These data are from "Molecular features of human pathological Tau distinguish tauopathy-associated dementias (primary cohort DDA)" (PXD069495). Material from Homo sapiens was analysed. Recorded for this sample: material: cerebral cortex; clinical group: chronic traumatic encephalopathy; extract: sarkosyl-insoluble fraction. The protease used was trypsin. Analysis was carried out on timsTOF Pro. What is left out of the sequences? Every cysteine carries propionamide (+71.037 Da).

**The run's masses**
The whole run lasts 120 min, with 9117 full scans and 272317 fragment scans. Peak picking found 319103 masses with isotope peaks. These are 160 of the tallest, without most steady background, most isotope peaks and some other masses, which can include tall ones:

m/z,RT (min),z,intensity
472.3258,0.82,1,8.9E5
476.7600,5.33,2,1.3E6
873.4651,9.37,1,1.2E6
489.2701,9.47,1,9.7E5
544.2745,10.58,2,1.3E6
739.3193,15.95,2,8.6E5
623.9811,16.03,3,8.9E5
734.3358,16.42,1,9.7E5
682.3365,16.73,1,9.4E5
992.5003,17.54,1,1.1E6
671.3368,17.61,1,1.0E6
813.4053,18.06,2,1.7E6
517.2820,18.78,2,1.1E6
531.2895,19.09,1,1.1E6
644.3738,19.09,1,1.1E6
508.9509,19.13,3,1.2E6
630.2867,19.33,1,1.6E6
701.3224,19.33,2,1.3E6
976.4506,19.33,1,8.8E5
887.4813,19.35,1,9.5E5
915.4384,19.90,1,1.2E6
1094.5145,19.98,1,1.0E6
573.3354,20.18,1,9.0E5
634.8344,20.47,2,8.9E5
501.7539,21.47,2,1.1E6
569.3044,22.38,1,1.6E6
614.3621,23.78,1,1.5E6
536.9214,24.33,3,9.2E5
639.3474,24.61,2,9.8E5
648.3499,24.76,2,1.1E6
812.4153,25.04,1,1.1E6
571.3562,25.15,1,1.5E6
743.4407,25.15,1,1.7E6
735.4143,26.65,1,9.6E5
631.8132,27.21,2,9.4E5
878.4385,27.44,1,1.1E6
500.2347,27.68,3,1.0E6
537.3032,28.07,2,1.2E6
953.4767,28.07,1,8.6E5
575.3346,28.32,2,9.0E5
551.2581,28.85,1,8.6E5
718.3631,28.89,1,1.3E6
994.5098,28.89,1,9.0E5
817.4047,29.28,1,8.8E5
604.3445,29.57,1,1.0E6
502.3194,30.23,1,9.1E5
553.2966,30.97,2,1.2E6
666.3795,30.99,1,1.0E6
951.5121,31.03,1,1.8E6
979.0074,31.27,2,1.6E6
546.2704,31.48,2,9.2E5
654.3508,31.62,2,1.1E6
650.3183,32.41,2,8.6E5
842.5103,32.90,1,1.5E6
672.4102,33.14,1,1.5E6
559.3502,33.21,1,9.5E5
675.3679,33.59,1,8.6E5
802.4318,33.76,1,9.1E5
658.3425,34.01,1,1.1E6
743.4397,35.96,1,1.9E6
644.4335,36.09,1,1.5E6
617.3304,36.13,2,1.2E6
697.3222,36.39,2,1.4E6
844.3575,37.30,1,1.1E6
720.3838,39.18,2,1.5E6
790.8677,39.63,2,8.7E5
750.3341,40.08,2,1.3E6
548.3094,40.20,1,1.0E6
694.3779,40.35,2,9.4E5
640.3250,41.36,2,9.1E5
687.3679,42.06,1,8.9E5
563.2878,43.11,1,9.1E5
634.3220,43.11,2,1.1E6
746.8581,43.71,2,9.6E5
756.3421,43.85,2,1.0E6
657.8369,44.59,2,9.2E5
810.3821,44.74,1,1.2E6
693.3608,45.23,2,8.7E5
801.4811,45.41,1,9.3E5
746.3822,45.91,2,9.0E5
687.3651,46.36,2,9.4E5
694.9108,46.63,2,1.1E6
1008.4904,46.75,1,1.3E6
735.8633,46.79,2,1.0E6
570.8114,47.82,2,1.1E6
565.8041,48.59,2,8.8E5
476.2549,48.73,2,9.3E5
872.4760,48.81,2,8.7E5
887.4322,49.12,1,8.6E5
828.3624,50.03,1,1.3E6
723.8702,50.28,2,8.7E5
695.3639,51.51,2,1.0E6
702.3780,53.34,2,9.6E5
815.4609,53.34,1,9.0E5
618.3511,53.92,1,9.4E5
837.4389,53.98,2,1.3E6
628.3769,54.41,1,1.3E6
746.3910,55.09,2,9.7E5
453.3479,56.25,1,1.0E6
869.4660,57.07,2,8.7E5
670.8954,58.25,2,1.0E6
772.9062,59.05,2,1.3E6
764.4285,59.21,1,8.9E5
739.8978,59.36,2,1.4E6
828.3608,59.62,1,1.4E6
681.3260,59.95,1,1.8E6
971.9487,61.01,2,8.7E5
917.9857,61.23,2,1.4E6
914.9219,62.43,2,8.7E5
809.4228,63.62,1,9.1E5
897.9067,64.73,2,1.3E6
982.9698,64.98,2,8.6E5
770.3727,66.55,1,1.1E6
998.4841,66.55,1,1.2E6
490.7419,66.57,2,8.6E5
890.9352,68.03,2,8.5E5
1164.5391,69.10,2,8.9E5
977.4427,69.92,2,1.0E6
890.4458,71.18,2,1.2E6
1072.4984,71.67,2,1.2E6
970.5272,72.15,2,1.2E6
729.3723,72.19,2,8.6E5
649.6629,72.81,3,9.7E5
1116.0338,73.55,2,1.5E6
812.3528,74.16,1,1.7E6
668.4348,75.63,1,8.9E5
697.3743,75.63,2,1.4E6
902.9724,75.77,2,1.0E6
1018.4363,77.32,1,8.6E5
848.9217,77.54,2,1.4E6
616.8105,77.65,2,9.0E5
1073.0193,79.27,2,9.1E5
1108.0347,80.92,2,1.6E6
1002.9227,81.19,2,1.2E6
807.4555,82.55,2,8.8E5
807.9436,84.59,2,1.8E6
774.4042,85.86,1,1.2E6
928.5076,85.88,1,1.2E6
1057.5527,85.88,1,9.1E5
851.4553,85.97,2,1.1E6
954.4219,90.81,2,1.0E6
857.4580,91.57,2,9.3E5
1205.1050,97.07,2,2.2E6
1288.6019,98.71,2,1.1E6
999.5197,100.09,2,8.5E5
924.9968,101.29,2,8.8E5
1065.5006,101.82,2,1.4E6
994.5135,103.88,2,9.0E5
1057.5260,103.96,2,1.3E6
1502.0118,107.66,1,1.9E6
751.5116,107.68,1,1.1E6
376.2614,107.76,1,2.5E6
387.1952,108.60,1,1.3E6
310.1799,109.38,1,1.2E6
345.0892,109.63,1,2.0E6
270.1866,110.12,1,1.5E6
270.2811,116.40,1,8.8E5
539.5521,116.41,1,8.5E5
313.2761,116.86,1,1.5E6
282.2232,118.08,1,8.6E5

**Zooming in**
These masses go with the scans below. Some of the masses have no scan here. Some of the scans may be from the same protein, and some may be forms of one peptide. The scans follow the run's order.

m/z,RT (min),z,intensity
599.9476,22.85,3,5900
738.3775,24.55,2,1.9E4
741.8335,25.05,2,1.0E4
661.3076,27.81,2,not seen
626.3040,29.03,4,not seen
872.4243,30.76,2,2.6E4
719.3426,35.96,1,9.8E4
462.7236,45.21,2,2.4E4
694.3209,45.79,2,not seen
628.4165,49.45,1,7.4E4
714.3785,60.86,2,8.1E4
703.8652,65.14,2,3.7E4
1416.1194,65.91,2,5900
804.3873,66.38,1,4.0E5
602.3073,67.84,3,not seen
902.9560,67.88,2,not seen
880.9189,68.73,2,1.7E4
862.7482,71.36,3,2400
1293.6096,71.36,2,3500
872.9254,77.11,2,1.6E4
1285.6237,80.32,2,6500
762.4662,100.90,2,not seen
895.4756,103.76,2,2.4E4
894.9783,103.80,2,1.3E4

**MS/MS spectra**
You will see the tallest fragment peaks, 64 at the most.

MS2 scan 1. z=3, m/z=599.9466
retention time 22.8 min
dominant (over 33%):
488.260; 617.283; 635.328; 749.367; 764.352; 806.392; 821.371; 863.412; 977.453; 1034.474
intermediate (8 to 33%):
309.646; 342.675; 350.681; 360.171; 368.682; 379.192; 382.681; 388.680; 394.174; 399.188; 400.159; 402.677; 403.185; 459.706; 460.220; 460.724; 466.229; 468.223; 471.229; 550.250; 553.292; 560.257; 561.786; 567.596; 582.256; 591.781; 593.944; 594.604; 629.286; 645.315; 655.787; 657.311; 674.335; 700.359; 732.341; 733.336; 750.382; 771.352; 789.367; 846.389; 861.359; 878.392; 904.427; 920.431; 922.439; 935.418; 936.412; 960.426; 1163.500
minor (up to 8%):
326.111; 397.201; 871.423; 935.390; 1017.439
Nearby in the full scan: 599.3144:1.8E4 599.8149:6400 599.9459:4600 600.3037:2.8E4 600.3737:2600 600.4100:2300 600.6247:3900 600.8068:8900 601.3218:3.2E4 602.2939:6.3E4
Likeliest peptide: none found

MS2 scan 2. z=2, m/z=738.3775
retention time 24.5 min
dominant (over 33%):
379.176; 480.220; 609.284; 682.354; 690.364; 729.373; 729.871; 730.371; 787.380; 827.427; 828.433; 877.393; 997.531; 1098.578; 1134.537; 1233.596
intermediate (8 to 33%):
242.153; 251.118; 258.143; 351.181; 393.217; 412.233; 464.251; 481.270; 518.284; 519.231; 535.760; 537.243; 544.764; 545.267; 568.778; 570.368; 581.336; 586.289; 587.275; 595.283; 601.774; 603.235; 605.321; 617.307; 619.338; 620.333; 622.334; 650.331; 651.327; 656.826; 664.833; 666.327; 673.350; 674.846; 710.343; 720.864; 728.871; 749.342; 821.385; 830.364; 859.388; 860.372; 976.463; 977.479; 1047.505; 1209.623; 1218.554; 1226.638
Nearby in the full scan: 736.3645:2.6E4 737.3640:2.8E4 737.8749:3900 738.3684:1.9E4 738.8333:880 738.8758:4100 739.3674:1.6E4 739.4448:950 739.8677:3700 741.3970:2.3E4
Likeliest peptide: QIVSAVQYCHQK isolated at M+1
Probability: 0.99
What each peak is:
- b2, 242.153
- y2-NH3, 258.143
- y3, 412.233
- y7-NH3++, 480.220
- b5-H2O, 481.270
- b6-NH3, 581.336
- int(QYCH), 603.235
- y10++, 617.307
- b11++, 664.833
- prec-H2O++, 728.871
- prec-NH3++, 729.373
- prec-NH3++ isotope, 729.871
- prec-NH3++ 2nd isotope, 730.371
- y5, 749.342
- y6-NH3, 860.372
- y6, 877.393
- y7, 976.463
- y8, 1047.505
- y9, 1134.537
- y10, 1233.596

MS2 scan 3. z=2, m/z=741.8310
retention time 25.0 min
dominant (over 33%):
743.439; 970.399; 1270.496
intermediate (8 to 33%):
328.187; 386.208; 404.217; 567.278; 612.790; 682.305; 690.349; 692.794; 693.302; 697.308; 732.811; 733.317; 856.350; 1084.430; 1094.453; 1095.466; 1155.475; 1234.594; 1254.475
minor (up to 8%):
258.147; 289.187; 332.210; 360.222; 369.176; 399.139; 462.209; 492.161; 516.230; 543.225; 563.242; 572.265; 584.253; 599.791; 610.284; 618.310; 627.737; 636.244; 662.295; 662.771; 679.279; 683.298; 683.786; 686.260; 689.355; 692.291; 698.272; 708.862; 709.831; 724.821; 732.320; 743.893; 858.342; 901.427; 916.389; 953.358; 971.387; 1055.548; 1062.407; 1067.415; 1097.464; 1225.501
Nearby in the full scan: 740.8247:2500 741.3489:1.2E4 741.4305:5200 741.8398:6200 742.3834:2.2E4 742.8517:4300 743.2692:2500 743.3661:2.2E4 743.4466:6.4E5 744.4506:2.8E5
Likeliest peptide: VLDANNCDYEQK
Probability: 0.99
What each peak is:
- y2-NH3, 258.147
- b3, 328.187
- y3-H2O, 386.208
- y3, 404.217
- y4, 567.278
- b6-NH3, 610.284
- y5, 682.305
- y11-H2O++, 683.298
- y11-NH3++, 683.786
- y11++, 692.291
- prec-H2O++, 732.811
- prec-NH3++, 733.317
- y6, 856.350
- b8, 916.389
- y7-NH3, 953.358
- y7, 970.399
- b9-NH3, 1062.407
- y8-NH3, 1067.415
- y8, 1084.430
- y9, 1155.475
- y10, 1270.496

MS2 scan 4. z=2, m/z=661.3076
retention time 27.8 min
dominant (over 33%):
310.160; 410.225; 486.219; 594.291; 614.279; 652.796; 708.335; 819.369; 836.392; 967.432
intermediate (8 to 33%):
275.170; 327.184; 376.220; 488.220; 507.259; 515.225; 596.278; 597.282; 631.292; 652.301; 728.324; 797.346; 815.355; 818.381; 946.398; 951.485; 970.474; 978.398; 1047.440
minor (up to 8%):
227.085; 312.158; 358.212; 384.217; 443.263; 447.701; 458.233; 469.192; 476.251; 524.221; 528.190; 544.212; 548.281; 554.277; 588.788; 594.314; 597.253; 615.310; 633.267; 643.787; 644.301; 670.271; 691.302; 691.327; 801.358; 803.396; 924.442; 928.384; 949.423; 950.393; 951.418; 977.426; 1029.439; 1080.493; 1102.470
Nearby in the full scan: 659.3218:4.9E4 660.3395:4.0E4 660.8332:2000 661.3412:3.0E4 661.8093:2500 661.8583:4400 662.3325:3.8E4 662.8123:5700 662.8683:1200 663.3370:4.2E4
Likeliest peptide: none found

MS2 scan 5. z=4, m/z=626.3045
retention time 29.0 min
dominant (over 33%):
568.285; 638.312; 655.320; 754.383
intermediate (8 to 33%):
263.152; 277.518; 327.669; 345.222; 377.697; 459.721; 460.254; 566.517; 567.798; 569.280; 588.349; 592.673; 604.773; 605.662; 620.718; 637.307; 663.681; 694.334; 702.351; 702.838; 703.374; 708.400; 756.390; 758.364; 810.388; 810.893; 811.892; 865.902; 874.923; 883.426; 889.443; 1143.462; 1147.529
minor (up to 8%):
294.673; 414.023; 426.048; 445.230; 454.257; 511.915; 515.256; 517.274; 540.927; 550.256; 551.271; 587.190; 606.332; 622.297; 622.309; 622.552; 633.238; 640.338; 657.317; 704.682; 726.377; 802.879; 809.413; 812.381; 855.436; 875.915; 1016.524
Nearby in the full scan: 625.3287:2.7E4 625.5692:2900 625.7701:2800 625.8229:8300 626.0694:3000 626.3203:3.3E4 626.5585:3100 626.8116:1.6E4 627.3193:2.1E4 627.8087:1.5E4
Likeliest peptide: RPQAN[Deamidated]SVESEQKEEWDKDVAR
Probability: 0.85
Competing matches: RPQ[Deamidated]ANSVESEQKEEWDKDVAR, 0.10
What each peak is (best match):
- y5++, 294.673
- y3, 345.222
- b7++, 377.697
- y7++, 445.230
- y4, 460.254
- b10++, 550.256
- b5, 568.285
- y5, 588.349
- b6-H2O, 637.307
- y10++, 638.312
- b6, 655.320
- y11++, 702.351
- y6, 703.374
- b7, 754.383
- y12-NH3++, 758.364
- y13++, 810.388
- y13++ isotope, 810.893
- a8, 855.436
- y14-H2O++, 865.902
- y14++, 874.923
- b8, 883.426
- y7, 889.443
- y9, 1147.529

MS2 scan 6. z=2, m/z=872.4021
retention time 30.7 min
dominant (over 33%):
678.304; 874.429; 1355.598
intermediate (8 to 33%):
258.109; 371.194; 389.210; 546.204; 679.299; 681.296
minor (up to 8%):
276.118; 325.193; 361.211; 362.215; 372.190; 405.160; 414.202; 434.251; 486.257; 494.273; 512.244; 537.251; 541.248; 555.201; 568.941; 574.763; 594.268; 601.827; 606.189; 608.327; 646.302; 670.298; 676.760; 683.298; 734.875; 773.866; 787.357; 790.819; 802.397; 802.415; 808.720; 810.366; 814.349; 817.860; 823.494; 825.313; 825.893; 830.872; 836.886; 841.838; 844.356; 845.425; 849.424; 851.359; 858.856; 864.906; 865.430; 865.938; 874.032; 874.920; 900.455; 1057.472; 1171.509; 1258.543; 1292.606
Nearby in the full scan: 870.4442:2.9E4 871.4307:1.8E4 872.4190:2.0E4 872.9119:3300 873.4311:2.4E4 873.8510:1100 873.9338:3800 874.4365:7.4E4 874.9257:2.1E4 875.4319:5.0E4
Likeliest peptide: SSTIPSNNVYSGGSM[Oxidation]AR
Probability: 0.99
What each peak is:
- b3-H2O, 258.109
- b3, 276.118
- a4, 361.211
- b4-H2O, 371.194
- b4, 389.210
- b5, 486.257
- int(PSNNV), 512.244
- y5, 537.251
- y6, 594.268
- y13-CH4SO++, 646.302
- b7-NH3, 670.298
- y13++, 678.304
- y7, 681.296
- y8, 844.356
- b9, 900.455
- y10, 1057.472
- y11, 1171.509
- y12, 1258.543
- y13, 1355.598

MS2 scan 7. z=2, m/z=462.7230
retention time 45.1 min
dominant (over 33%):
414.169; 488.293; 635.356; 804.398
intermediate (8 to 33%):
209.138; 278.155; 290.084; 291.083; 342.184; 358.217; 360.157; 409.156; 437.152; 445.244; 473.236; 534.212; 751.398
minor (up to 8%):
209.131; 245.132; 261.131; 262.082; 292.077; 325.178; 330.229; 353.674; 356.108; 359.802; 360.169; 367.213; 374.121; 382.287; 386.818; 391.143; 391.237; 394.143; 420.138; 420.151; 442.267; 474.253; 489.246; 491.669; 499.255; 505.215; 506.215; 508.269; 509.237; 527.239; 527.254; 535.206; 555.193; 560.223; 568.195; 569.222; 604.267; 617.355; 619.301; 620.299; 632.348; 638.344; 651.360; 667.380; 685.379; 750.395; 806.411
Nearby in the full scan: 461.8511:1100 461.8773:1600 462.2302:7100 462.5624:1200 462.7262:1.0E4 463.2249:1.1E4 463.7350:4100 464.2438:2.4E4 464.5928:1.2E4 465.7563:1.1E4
Likeliest peptide: CDFPIMK
Probability: 0.99
What each peak is:
- y2-NH3, 261.131
- a2, 262.082
- y2, 278.155
- b2, 290.084
- int(PIM), 342.184
- int(FPI), 358.217
- int(DFP), 360.157
- y3, 391.237
- a3, 409.156
- b3, 437.152
- y4, 488.293
- b4, 534.212
- y5, 635.356
- y6, 750.395

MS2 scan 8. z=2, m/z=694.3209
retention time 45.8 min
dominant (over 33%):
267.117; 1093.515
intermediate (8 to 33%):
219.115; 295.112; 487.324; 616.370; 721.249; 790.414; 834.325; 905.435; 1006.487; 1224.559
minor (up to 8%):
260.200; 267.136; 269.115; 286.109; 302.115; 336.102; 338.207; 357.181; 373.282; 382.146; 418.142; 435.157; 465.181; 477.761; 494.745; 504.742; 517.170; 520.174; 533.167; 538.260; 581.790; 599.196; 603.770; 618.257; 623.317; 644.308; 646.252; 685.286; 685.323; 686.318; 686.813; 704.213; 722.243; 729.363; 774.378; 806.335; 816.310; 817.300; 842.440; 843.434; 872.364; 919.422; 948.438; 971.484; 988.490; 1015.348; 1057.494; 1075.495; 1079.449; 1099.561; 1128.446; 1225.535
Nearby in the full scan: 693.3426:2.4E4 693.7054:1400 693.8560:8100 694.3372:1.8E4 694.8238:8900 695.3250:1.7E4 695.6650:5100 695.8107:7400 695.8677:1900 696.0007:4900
Likeliest peptide: YMSTDCENLLK
Probability: 0.99
What each peak is:
- y2, 260.200
- a2, 267.117
- b2, 295.112
- y3, 373.282
- b3, 382.146
- int(CEN), 418.142
- int(MSTD), 435.157
- b4-H2O, 465.181
- y4, 487.324
- y8-H2O++, 494.745
- int(TDCE), 520.174
- int(DCEN), 533.167
- y9-H2O++, 538.260
- y10-H2O++, 603.770
- y5, 616.370
- prec-H2O++, 685.323
- y6, 790.414
- y7, 905.435
- y8-H2O, 988.490
- y8, 1006.487
- b8, 1015.348
- y9-H2O, 1075.495
- y9, 1093.515
- b9, 1128.446
- y10, 1224.559

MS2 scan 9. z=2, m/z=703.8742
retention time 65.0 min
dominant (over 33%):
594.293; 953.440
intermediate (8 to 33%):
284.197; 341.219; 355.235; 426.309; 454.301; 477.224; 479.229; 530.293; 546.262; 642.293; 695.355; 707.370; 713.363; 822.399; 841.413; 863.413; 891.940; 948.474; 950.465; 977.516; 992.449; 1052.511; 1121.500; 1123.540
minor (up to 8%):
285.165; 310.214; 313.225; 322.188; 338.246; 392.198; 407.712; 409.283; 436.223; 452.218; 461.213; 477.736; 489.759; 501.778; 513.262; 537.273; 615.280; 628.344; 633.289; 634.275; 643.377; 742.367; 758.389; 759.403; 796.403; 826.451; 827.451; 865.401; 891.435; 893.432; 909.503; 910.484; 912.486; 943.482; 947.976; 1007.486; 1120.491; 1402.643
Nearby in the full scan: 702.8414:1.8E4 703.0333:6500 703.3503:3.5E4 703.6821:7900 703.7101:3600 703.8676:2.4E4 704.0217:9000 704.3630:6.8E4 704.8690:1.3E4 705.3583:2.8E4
Likeliest peptide: IGIAVPDVYSACK
Probability: 0.99
What each peak is:
- b3, 284.197
- int(GIAV), 341.219
- b4, 355.235
- y3, 392.198
- a5, 426.309
- b5, 454.301
- y4-H2O, 461.213
- y8++, 477.224
- y4, 479.229
- int(PDVYSA), 633.289
- y5, 642.293
- prec-NH3++, 695.355
- y8, 953.440
- y9, 1052.511
- y10, 1123.540

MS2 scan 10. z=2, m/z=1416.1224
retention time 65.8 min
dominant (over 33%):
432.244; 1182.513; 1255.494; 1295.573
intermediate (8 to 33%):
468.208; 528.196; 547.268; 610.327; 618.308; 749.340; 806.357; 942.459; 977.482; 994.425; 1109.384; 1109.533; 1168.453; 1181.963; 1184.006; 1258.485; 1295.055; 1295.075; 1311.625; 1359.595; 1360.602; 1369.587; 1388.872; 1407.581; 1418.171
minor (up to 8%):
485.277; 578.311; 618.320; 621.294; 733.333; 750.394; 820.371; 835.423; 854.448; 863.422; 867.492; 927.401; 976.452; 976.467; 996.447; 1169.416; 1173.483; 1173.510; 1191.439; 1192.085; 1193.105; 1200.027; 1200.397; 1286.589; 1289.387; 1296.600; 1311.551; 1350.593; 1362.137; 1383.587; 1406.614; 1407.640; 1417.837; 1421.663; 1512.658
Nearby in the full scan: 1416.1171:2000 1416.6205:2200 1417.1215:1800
Likeliest peptide: [Acetyl]-AEPQPPSGGLTDEAALSCCSDADPSTK
Probability: 0.99
What each peak is:
- y4, 432.244
- b4, 468.208
- y5, 547.268
- y6, 618.308
- y7, 733.333
- b7, 749.340
- b8, 806.357
- y8, 820.371
- b10, 976.467
- y9, 994.425
- y10, 1168.453
- y23-H2O++, 1173.510
- y23++, 1182.513
- y11, 1255.494
- y25++, 1295.075
- y26++, 1359.595
- prec-NH3++, 1407.581

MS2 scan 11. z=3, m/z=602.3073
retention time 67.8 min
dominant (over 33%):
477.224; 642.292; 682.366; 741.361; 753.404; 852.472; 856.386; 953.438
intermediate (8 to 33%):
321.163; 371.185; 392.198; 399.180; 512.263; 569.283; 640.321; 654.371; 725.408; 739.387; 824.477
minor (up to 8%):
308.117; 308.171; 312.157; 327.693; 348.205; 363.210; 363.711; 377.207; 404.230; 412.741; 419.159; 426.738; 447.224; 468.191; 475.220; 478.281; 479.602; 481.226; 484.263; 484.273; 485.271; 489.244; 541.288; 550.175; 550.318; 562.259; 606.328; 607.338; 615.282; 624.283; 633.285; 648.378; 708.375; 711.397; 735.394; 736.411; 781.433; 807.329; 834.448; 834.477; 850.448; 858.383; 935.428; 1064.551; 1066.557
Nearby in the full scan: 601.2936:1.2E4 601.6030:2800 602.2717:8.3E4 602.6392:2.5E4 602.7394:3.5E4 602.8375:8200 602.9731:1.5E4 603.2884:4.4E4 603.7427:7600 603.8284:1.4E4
Compared with scan 9, this peptide measures about 398.17 Da heavier. Shared peaks include scan 9's y3, y5, y8 and y8++. Moved by the same mass: that scan's b3 to 682.366 (b7 here), b4 to 753.404 (b8 here), b5 to 852.472 (b9 here).
Likeliest peptide: GFGHIGIAVPDVYSACK
Probability: 0.99
What each peak is:
- int(GHI), 308.171
- int(VPD), 312.157
- y2, 321.163
- y6++, 371.185
- b8++, 377.207
- y3, 392.198
- b4, 399.180
- b9++, 426.738
- int(PDVY), 475.220
- y8++, 477.224
- b5, 512.263
- a6, 541.288
- b6, 569.283
- y5-H2O, 624.283
- int(PDVYSA), 633.285
- y5, 642.292
- a7, 654.371
- b7, 682.366
- a8, 725.408
- b8-H2O, 735.394
- y6, 741.361
- b8, 753.404
- a9, 824.477
- b9, 852.472
- y7, 856.386
- y8-H2O, 935.428
- y8, 953.438
- b11, 1064.551

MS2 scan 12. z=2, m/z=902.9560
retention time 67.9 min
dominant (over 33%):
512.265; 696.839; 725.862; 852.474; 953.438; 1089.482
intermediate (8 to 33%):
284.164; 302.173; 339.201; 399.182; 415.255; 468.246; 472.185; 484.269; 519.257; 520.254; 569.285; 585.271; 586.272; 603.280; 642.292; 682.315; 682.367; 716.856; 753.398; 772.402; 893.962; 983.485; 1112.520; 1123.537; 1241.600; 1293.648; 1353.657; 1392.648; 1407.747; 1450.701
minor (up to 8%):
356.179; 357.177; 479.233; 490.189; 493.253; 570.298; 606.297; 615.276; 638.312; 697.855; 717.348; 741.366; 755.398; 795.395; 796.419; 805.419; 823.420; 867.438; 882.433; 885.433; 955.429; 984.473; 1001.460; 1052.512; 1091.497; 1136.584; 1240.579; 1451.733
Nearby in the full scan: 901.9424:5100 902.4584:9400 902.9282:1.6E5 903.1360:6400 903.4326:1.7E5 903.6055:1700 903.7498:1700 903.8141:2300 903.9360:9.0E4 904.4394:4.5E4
Same neutral mass as scan 11, in a different charge state and at about the same time. The peaks in common include scan 11's b5, b6, b7, b8, b9, y5, y6 and y8.
Likeliest peptide: GFGHIGIAVPDVYSACK
Probability: 0.99
What each peak is:
- b4, 399.182
- y4, 479.233
- a5, 484.269
- b5, 512.265
- b6, 569.285
- y12-H2O++, 638.312
- y5, 642.292
- b7, 682.367
- y6, 741.366
- b8, 753.398
- y14++, 772.402
- b9, 852.474
- prec-H2O++, 893.962
- y8, 953.438
- y9, 1052.512
- y10, 1123.537
- y12, 1293.648

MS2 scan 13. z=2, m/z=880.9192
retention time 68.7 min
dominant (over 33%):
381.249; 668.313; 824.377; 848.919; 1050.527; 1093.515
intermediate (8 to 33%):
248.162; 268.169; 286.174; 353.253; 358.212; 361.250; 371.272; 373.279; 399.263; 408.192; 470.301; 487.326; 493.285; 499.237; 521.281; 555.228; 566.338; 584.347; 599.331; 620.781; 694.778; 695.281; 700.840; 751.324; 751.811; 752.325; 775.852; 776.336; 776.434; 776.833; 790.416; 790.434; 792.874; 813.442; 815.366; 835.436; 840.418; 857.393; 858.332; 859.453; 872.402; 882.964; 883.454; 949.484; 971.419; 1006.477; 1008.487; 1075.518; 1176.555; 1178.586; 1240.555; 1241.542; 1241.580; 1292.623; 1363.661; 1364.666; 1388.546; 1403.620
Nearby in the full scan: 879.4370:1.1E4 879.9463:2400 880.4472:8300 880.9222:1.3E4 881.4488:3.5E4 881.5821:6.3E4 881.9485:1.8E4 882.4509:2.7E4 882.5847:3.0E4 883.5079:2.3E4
Compared with scan 8, the neutral mass is about 373.20 Da heavier. The peaks in common include that scan's y3, y4, y6, y8 and y9. Shifted by that mass: scan 8's b2 to 668.313 (b5 here), b8 to 1388.546 (b11 here).
Likeliest peptide: IPFYM[Oxidation]STDCENLLK
Probability: 0.99
What each peak is:
- b3, 358.212
- y3, 373.279
- int(PFY), 408.192
- y4-NH3, 470.301
- y4, 487.326
- b4, 521.281
- int(PFYM[Oxidation]), 555.228
- y5-NH3, 599.331
- y10++, 620.781
- b5, 668.313
- y12++, 775.852
- y6, 790.416
- y13-H2O++, 815.366
- y13++, 824.377
- prec-CH4SO++, 848.919
- prec-NH3++, 872.402
- b8, 971.419
- y8, 1006.477
- y9-H2O, 1075.518
- y9, 1093.515
- y10-CH4SO, 1176.555
- y10, 1240.555
- b11, 1388.546
- y11, 1403.620

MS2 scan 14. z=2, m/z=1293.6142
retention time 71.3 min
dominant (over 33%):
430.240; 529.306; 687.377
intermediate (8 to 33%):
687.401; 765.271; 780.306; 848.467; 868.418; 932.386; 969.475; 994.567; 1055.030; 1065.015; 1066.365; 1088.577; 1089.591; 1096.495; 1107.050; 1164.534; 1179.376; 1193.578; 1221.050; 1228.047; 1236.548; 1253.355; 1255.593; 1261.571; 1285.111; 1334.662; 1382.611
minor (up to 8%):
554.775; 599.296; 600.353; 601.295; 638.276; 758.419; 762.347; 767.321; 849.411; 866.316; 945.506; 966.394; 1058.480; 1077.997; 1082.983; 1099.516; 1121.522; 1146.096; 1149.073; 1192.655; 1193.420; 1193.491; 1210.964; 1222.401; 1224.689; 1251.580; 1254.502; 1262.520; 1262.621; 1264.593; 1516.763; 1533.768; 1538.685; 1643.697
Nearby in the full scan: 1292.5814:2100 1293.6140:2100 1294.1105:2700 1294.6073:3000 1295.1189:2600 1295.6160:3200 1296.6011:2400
Likeliest peptide: DSSLTEM[Oxidation]SVSSISSAGSSVASAVPSAR
Probability: 0.90
What each peak is:
- y4, 430.240
- y5, 529.306
- y6, 600.353
- y7, 687.377
- y8, 758.419
- b7, 780.306
- b9, 966.394
- y12, 1088.577
- y24++, 1149.073
- prec-NH3++, 1285.111
- y17-NH3, 1516.763
- y17, 1533.768

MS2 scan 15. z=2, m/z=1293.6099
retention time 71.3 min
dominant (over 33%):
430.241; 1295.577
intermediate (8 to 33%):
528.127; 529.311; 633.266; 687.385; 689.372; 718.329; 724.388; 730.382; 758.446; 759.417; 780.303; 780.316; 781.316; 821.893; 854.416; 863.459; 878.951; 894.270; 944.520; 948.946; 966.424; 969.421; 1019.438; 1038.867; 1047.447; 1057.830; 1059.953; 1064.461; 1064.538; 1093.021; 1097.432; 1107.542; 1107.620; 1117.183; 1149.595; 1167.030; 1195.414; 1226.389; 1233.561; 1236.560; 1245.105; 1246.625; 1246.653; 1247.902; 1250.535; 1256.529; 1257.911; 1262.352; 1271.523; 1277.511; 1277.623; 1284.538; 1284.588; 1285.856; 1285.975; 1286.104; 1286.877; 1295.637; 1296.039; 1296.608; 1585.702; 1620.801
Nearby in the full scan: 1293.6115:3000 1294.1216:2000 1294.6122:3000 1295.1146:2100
Same precursor as scan 14 and at about the same time. Shared peaks include that scan's b7, y4, y5 and y7.
Likeliest peptide: DSSLTEM[Oxidation]SVSSISSAGSSVASAVPSAR
Probability: 0.90
What each peak is:
- y4, 430.241
- y5, 529.311
- b6, 633.266
- y7, 687.385
- b7, 780.303
- y10, 944.520
- b9, 966.424
- y14, 1246.625
- prec-H2O++, 1284.588
- y18, 1620.801

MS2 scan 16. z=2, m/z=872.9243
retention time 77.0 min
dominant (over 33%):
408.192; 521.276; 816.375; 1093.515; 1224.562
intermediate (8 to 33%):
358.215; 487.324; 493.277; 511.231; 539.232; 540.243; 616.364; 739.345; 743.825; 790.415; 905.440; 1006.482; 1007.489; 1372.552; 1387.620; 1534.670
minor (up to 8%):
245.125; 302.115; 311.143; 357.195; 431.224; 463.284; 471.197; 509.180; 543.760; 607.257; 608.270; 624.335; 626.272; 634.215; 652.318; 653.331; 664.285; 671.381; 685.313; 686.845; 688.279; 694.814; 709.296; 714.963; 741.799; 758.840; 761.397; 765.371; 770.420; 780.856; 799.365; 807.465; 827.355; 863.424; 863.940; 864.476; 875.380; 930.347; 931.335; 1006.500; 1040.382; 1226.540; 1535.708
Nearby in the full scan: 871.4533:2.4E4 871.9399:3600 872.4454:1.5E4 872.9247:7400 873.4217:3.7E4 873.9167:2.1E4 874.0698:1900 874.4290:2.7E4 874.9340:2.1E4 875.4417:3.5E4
Relative to scan 13, the neutral mass is about 15.99 Da lighter. The peaks in common include scan 13's b3, b4, y4, y6, y8 and y9. Shifted by that mass, divided by the ion's charge: that scan's b5 to 652.318, b11 to 1372.552, y10 to 1224.562, y11 to 1387.620, y13++ to 816.375.
Likeliest peptide: IPFYMSTDCENLLK
Probability: 0.99
What each peak is:
- b3, 358.215
- int(PFY), 408.192
- y4, 487.324
- a4, 493.277
- b4, 521.276
- int(PFYM), 539.232
- y5, 616.364
- b5, 652.318
- y11-H2O++, 685.313
- b6, 739.345
- y12-H2O++, 758.840
- y6, 790.415
- y13++, 816.375
- y7, 905.440
- y8, 1006.482
- y9, 1093.515
- y10, 1224.562
- b11, 1372.552
- y11, 1387.620
- y12, 1534.670

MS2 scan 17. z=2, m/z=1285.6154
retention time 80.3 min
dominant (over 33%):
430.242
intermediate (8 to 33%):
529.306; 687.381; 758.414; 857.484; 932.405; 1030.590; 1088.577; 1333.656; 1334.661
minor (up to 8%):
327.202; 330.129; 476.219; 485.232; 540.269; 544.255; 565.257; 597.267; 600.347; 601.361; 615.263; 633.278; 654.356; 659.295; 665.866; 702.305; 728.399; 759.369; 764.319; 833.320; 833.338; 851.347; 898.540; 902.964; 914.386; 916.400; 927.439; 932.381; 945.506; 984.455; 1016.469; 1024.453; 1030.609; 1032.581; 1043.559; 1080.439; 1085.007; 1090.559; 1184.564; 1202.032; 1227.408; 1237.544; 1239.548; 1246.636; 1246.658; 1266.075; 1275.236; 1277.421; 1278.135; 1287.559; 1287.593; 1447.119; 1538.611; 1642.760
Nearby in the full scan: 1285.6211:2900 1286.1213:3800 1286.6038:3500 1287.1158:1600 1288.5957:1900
Against scan 15, this peptide measures about 15.99 Da lighter. The peaks in common include that scan's b6, y4, y5, y7 and y14. Shifted by that mass: that scan's b7 to 764.319.
Likeliest peptide: DSSLTEMSVSSISSAGSSVASAVPSAR
Probability: 0.99
What each peak is:
- y4, 430.242
- y5, 529.306
- y6, 600.347
- b6-H2O, 615.263
- b6, 633.278
- y7, 687.381
- y8, 758.414
- b7, 764.319
- b8-H2O, 833.338
- b8, 851.347
- y9, 857.484
- b9-H2O, 932.405
- y12, 1088.577
- y25++, 1184.564
- b12, 1237.544
- y14, 1246.636
- y15, 1333.656
- y15 isotope, 1334.661

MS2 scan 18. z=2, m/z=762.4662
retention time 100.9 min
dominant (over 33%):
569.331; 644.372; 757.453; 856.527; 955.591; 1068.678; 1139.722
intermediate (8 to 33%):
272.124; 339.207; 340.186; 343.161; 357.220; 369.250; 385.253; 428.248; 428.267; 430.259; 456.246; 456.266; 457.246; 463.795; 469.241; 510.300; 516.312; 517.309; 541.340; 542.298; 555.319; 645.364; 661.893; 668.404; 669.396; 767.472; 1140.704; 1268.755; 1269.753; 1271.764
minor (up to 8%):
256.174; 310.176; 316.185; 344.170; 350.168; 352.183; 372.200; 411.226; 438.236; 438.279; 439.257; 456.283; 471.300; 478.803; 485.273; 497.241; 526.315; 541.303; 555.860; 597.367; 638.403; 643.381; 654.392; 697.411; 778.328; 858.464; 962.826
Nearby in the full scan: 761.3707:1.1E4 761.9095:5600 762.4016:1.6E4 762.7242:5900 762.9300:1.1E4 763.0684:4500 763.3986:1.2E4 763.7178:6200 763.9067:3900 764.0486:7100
Likeliest peptide: IAAEALVVLQELVR
Probability: 0.99
What each peak is:
- int(AAE), 272.124
- int(AAEA), 343.161
- a5, 428.248
- b5-H2O, 438.236
- b5, 456.246
- y4, 516.312
- b6, 569.331
- y5, 644.372
- y12-NH3++, 661.893
- b7, 668.404
- y13-NH3++, 697.411
- y6, 757.453
- b8, 767.472
- y7, 856.527
- y8, 955.591
- y9, 1068.678
- y10, 1139.722
- y11, 1268.755
- y11 isotope, 1269.753

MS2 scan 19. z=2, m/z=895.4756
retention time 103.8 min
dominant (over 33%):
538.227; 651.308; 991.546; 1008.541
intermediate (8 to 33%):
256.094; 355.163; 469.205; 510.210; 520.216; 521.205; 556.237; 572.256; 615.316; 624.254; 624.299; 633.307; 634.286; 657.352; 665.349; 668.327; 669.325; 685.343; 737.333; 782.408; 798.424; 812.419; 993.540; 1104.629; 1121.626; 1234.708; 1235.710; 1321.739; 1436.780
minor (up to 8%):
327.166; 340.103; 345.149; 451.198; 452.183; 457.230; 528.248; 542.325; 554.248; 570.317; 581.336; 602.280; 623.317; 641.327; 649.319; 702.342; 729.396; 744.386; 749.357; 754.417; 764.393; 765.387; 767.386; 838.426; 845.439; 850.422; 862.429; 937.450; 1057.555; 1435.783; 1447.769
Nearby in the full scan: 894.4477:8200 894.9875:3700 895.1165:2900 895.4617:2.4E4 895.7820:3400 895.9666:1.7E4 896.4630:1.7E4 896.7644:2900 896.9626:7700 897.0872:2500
Likeliest peptide: DLLDDILPLLYQETK isolated at M+1
Probability: 0.25
What each peak is:
- b4, 457.230
- b5-H2O, 554.248
- b5, 572.256
- y5, 668.327
- y5 isotope, 669.325
- b6, 685.343
- b7, 798.424
- y8, 991.546
- y9, 1104.629
- y12, 1447.769

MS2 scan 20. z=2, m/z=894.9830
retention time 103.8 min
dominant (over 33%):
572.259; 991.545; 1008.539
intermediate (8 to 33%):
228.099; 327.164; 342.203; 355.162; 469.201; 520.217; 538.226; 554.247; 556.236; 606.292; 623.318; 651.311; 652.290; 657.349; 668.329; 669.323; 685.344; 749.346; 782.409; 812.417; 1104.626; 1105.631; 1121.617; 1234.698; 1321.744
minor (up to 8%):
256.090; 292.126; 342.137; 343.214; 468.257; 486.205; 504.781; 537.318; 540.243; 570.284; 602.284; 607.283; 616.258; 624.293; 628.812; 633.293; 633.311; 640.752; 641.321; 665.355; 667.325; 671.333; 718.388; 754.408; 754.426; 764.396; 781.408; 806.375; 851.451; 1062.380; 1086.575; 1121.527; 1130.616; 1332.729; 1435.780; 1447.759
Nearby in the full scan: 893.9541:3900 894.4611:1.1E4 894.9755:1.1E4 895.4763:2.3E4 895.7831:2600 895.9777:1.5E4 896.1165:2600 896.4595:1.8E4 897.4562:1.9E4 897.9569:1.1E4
Likeliest peptide: DLLDDILPLLYQETK
Probability: 0.99
What each peak is:
- b3, 342.203
- b5-H2O, 554.247
- b5, 572.259
- y5-NH3, 651.311
- a6, 657.349
- b6-H2O, 667.325
- y5, 668.329
- b6, 685.344
- y6-NH3, 764.396
- y6, 781.408
- y8, 991.545
- y9, 1104.626
- y9 isotope, 1105.631
- y11, 1332.729
- y12, 1447.759

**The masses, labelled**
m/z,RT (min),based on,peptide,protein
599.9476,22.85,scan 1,not assigned,-
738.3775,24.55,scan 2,QIVSAVQYCHQK isolated at M+1,MARK1 (or a close relative)
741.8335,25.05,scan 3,VLDANNCDYEQK,MARK1
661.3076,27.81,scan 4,not assigned,-
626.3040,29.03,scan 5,RPQAN[Deamidated]SVESEQKEEWDKDVAR (site uncertain),MARK1
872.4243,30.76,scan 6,SSTIPSNNVYSGGSM[Oxidation]AR,MARK1
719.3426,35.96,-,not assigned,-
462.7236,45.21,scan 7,CDFPIMK,GLO1
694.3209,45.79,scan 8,YMSTDCENLLK,MARK1 (or a close relative)
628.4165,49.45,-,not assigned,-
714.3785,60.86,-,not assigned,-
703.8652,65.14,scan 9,IGIAVPDVYSACK,GLO1
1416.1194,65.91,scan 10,[Acetyl]-AEPQPPSGGLTDEAALSCCSDADPSTK,GLO1
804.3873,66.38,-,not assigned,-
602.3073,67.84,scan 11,GFGHIGIAVPDVYSACK,GLO1
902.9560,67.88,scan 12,GFGHIGIAVPDVYSACK,GLO1
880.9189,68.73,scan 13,IPFYM[Oxidation]STDCENLLK,MARK1 (or a close relative)
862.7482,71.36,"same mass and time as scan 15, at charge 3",DSSLTEM[Oxidation]SVSSISSAGSSVASAVPSAR,MARK1
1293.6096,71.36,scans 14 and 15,DSSLTEM[Oxidation]SVSSISSAGSSVASAVPSAR,MARK1
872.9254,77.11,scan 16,IPFYMSTDCENLLK,MARK1 (or a close relative)
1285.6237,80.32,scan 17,DSSLTEMSVSSISSAGSSVASAVPSAR,MARK1
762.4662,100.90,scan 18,IAAEALVVLQELVR,CAND2
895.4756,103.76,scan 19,DLLDDILPLLYQETK isolated at M+1 (only a guess),"CAND2, if the peptide is right"
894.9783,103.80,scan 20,DLLDDILPLLYQETK,CAND2

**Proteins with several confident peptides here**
- Scans 2, 3, 5, 6, 8, 13, 14, 15, 16 and 17: 7 peptides of Serine/threonine-protein kinase MARK1 (MARK1, Q9P0L2). These scans cover residues 165-176, 276-289, 439-459, 485-501, 522-548 and 724-735 of its 795 residues. 3 of the peptides could also come from a close relative.
- Scans 7, 9, 10, 11 and 12: 4 peptides of Lactoylglutathione lyase (GLO1, Q04760). These scans cover residues 2-28, 61-67 and 124-140 of its 184 residues.
- Scans 18 and 20: 2 peptides of Cullin-associated NEDD8-dissociated protein 2 (CAND2, O75155). These scans cover residues 537-550 and 1048-1062 of its 1236 residues. Scan 19 may belong here too.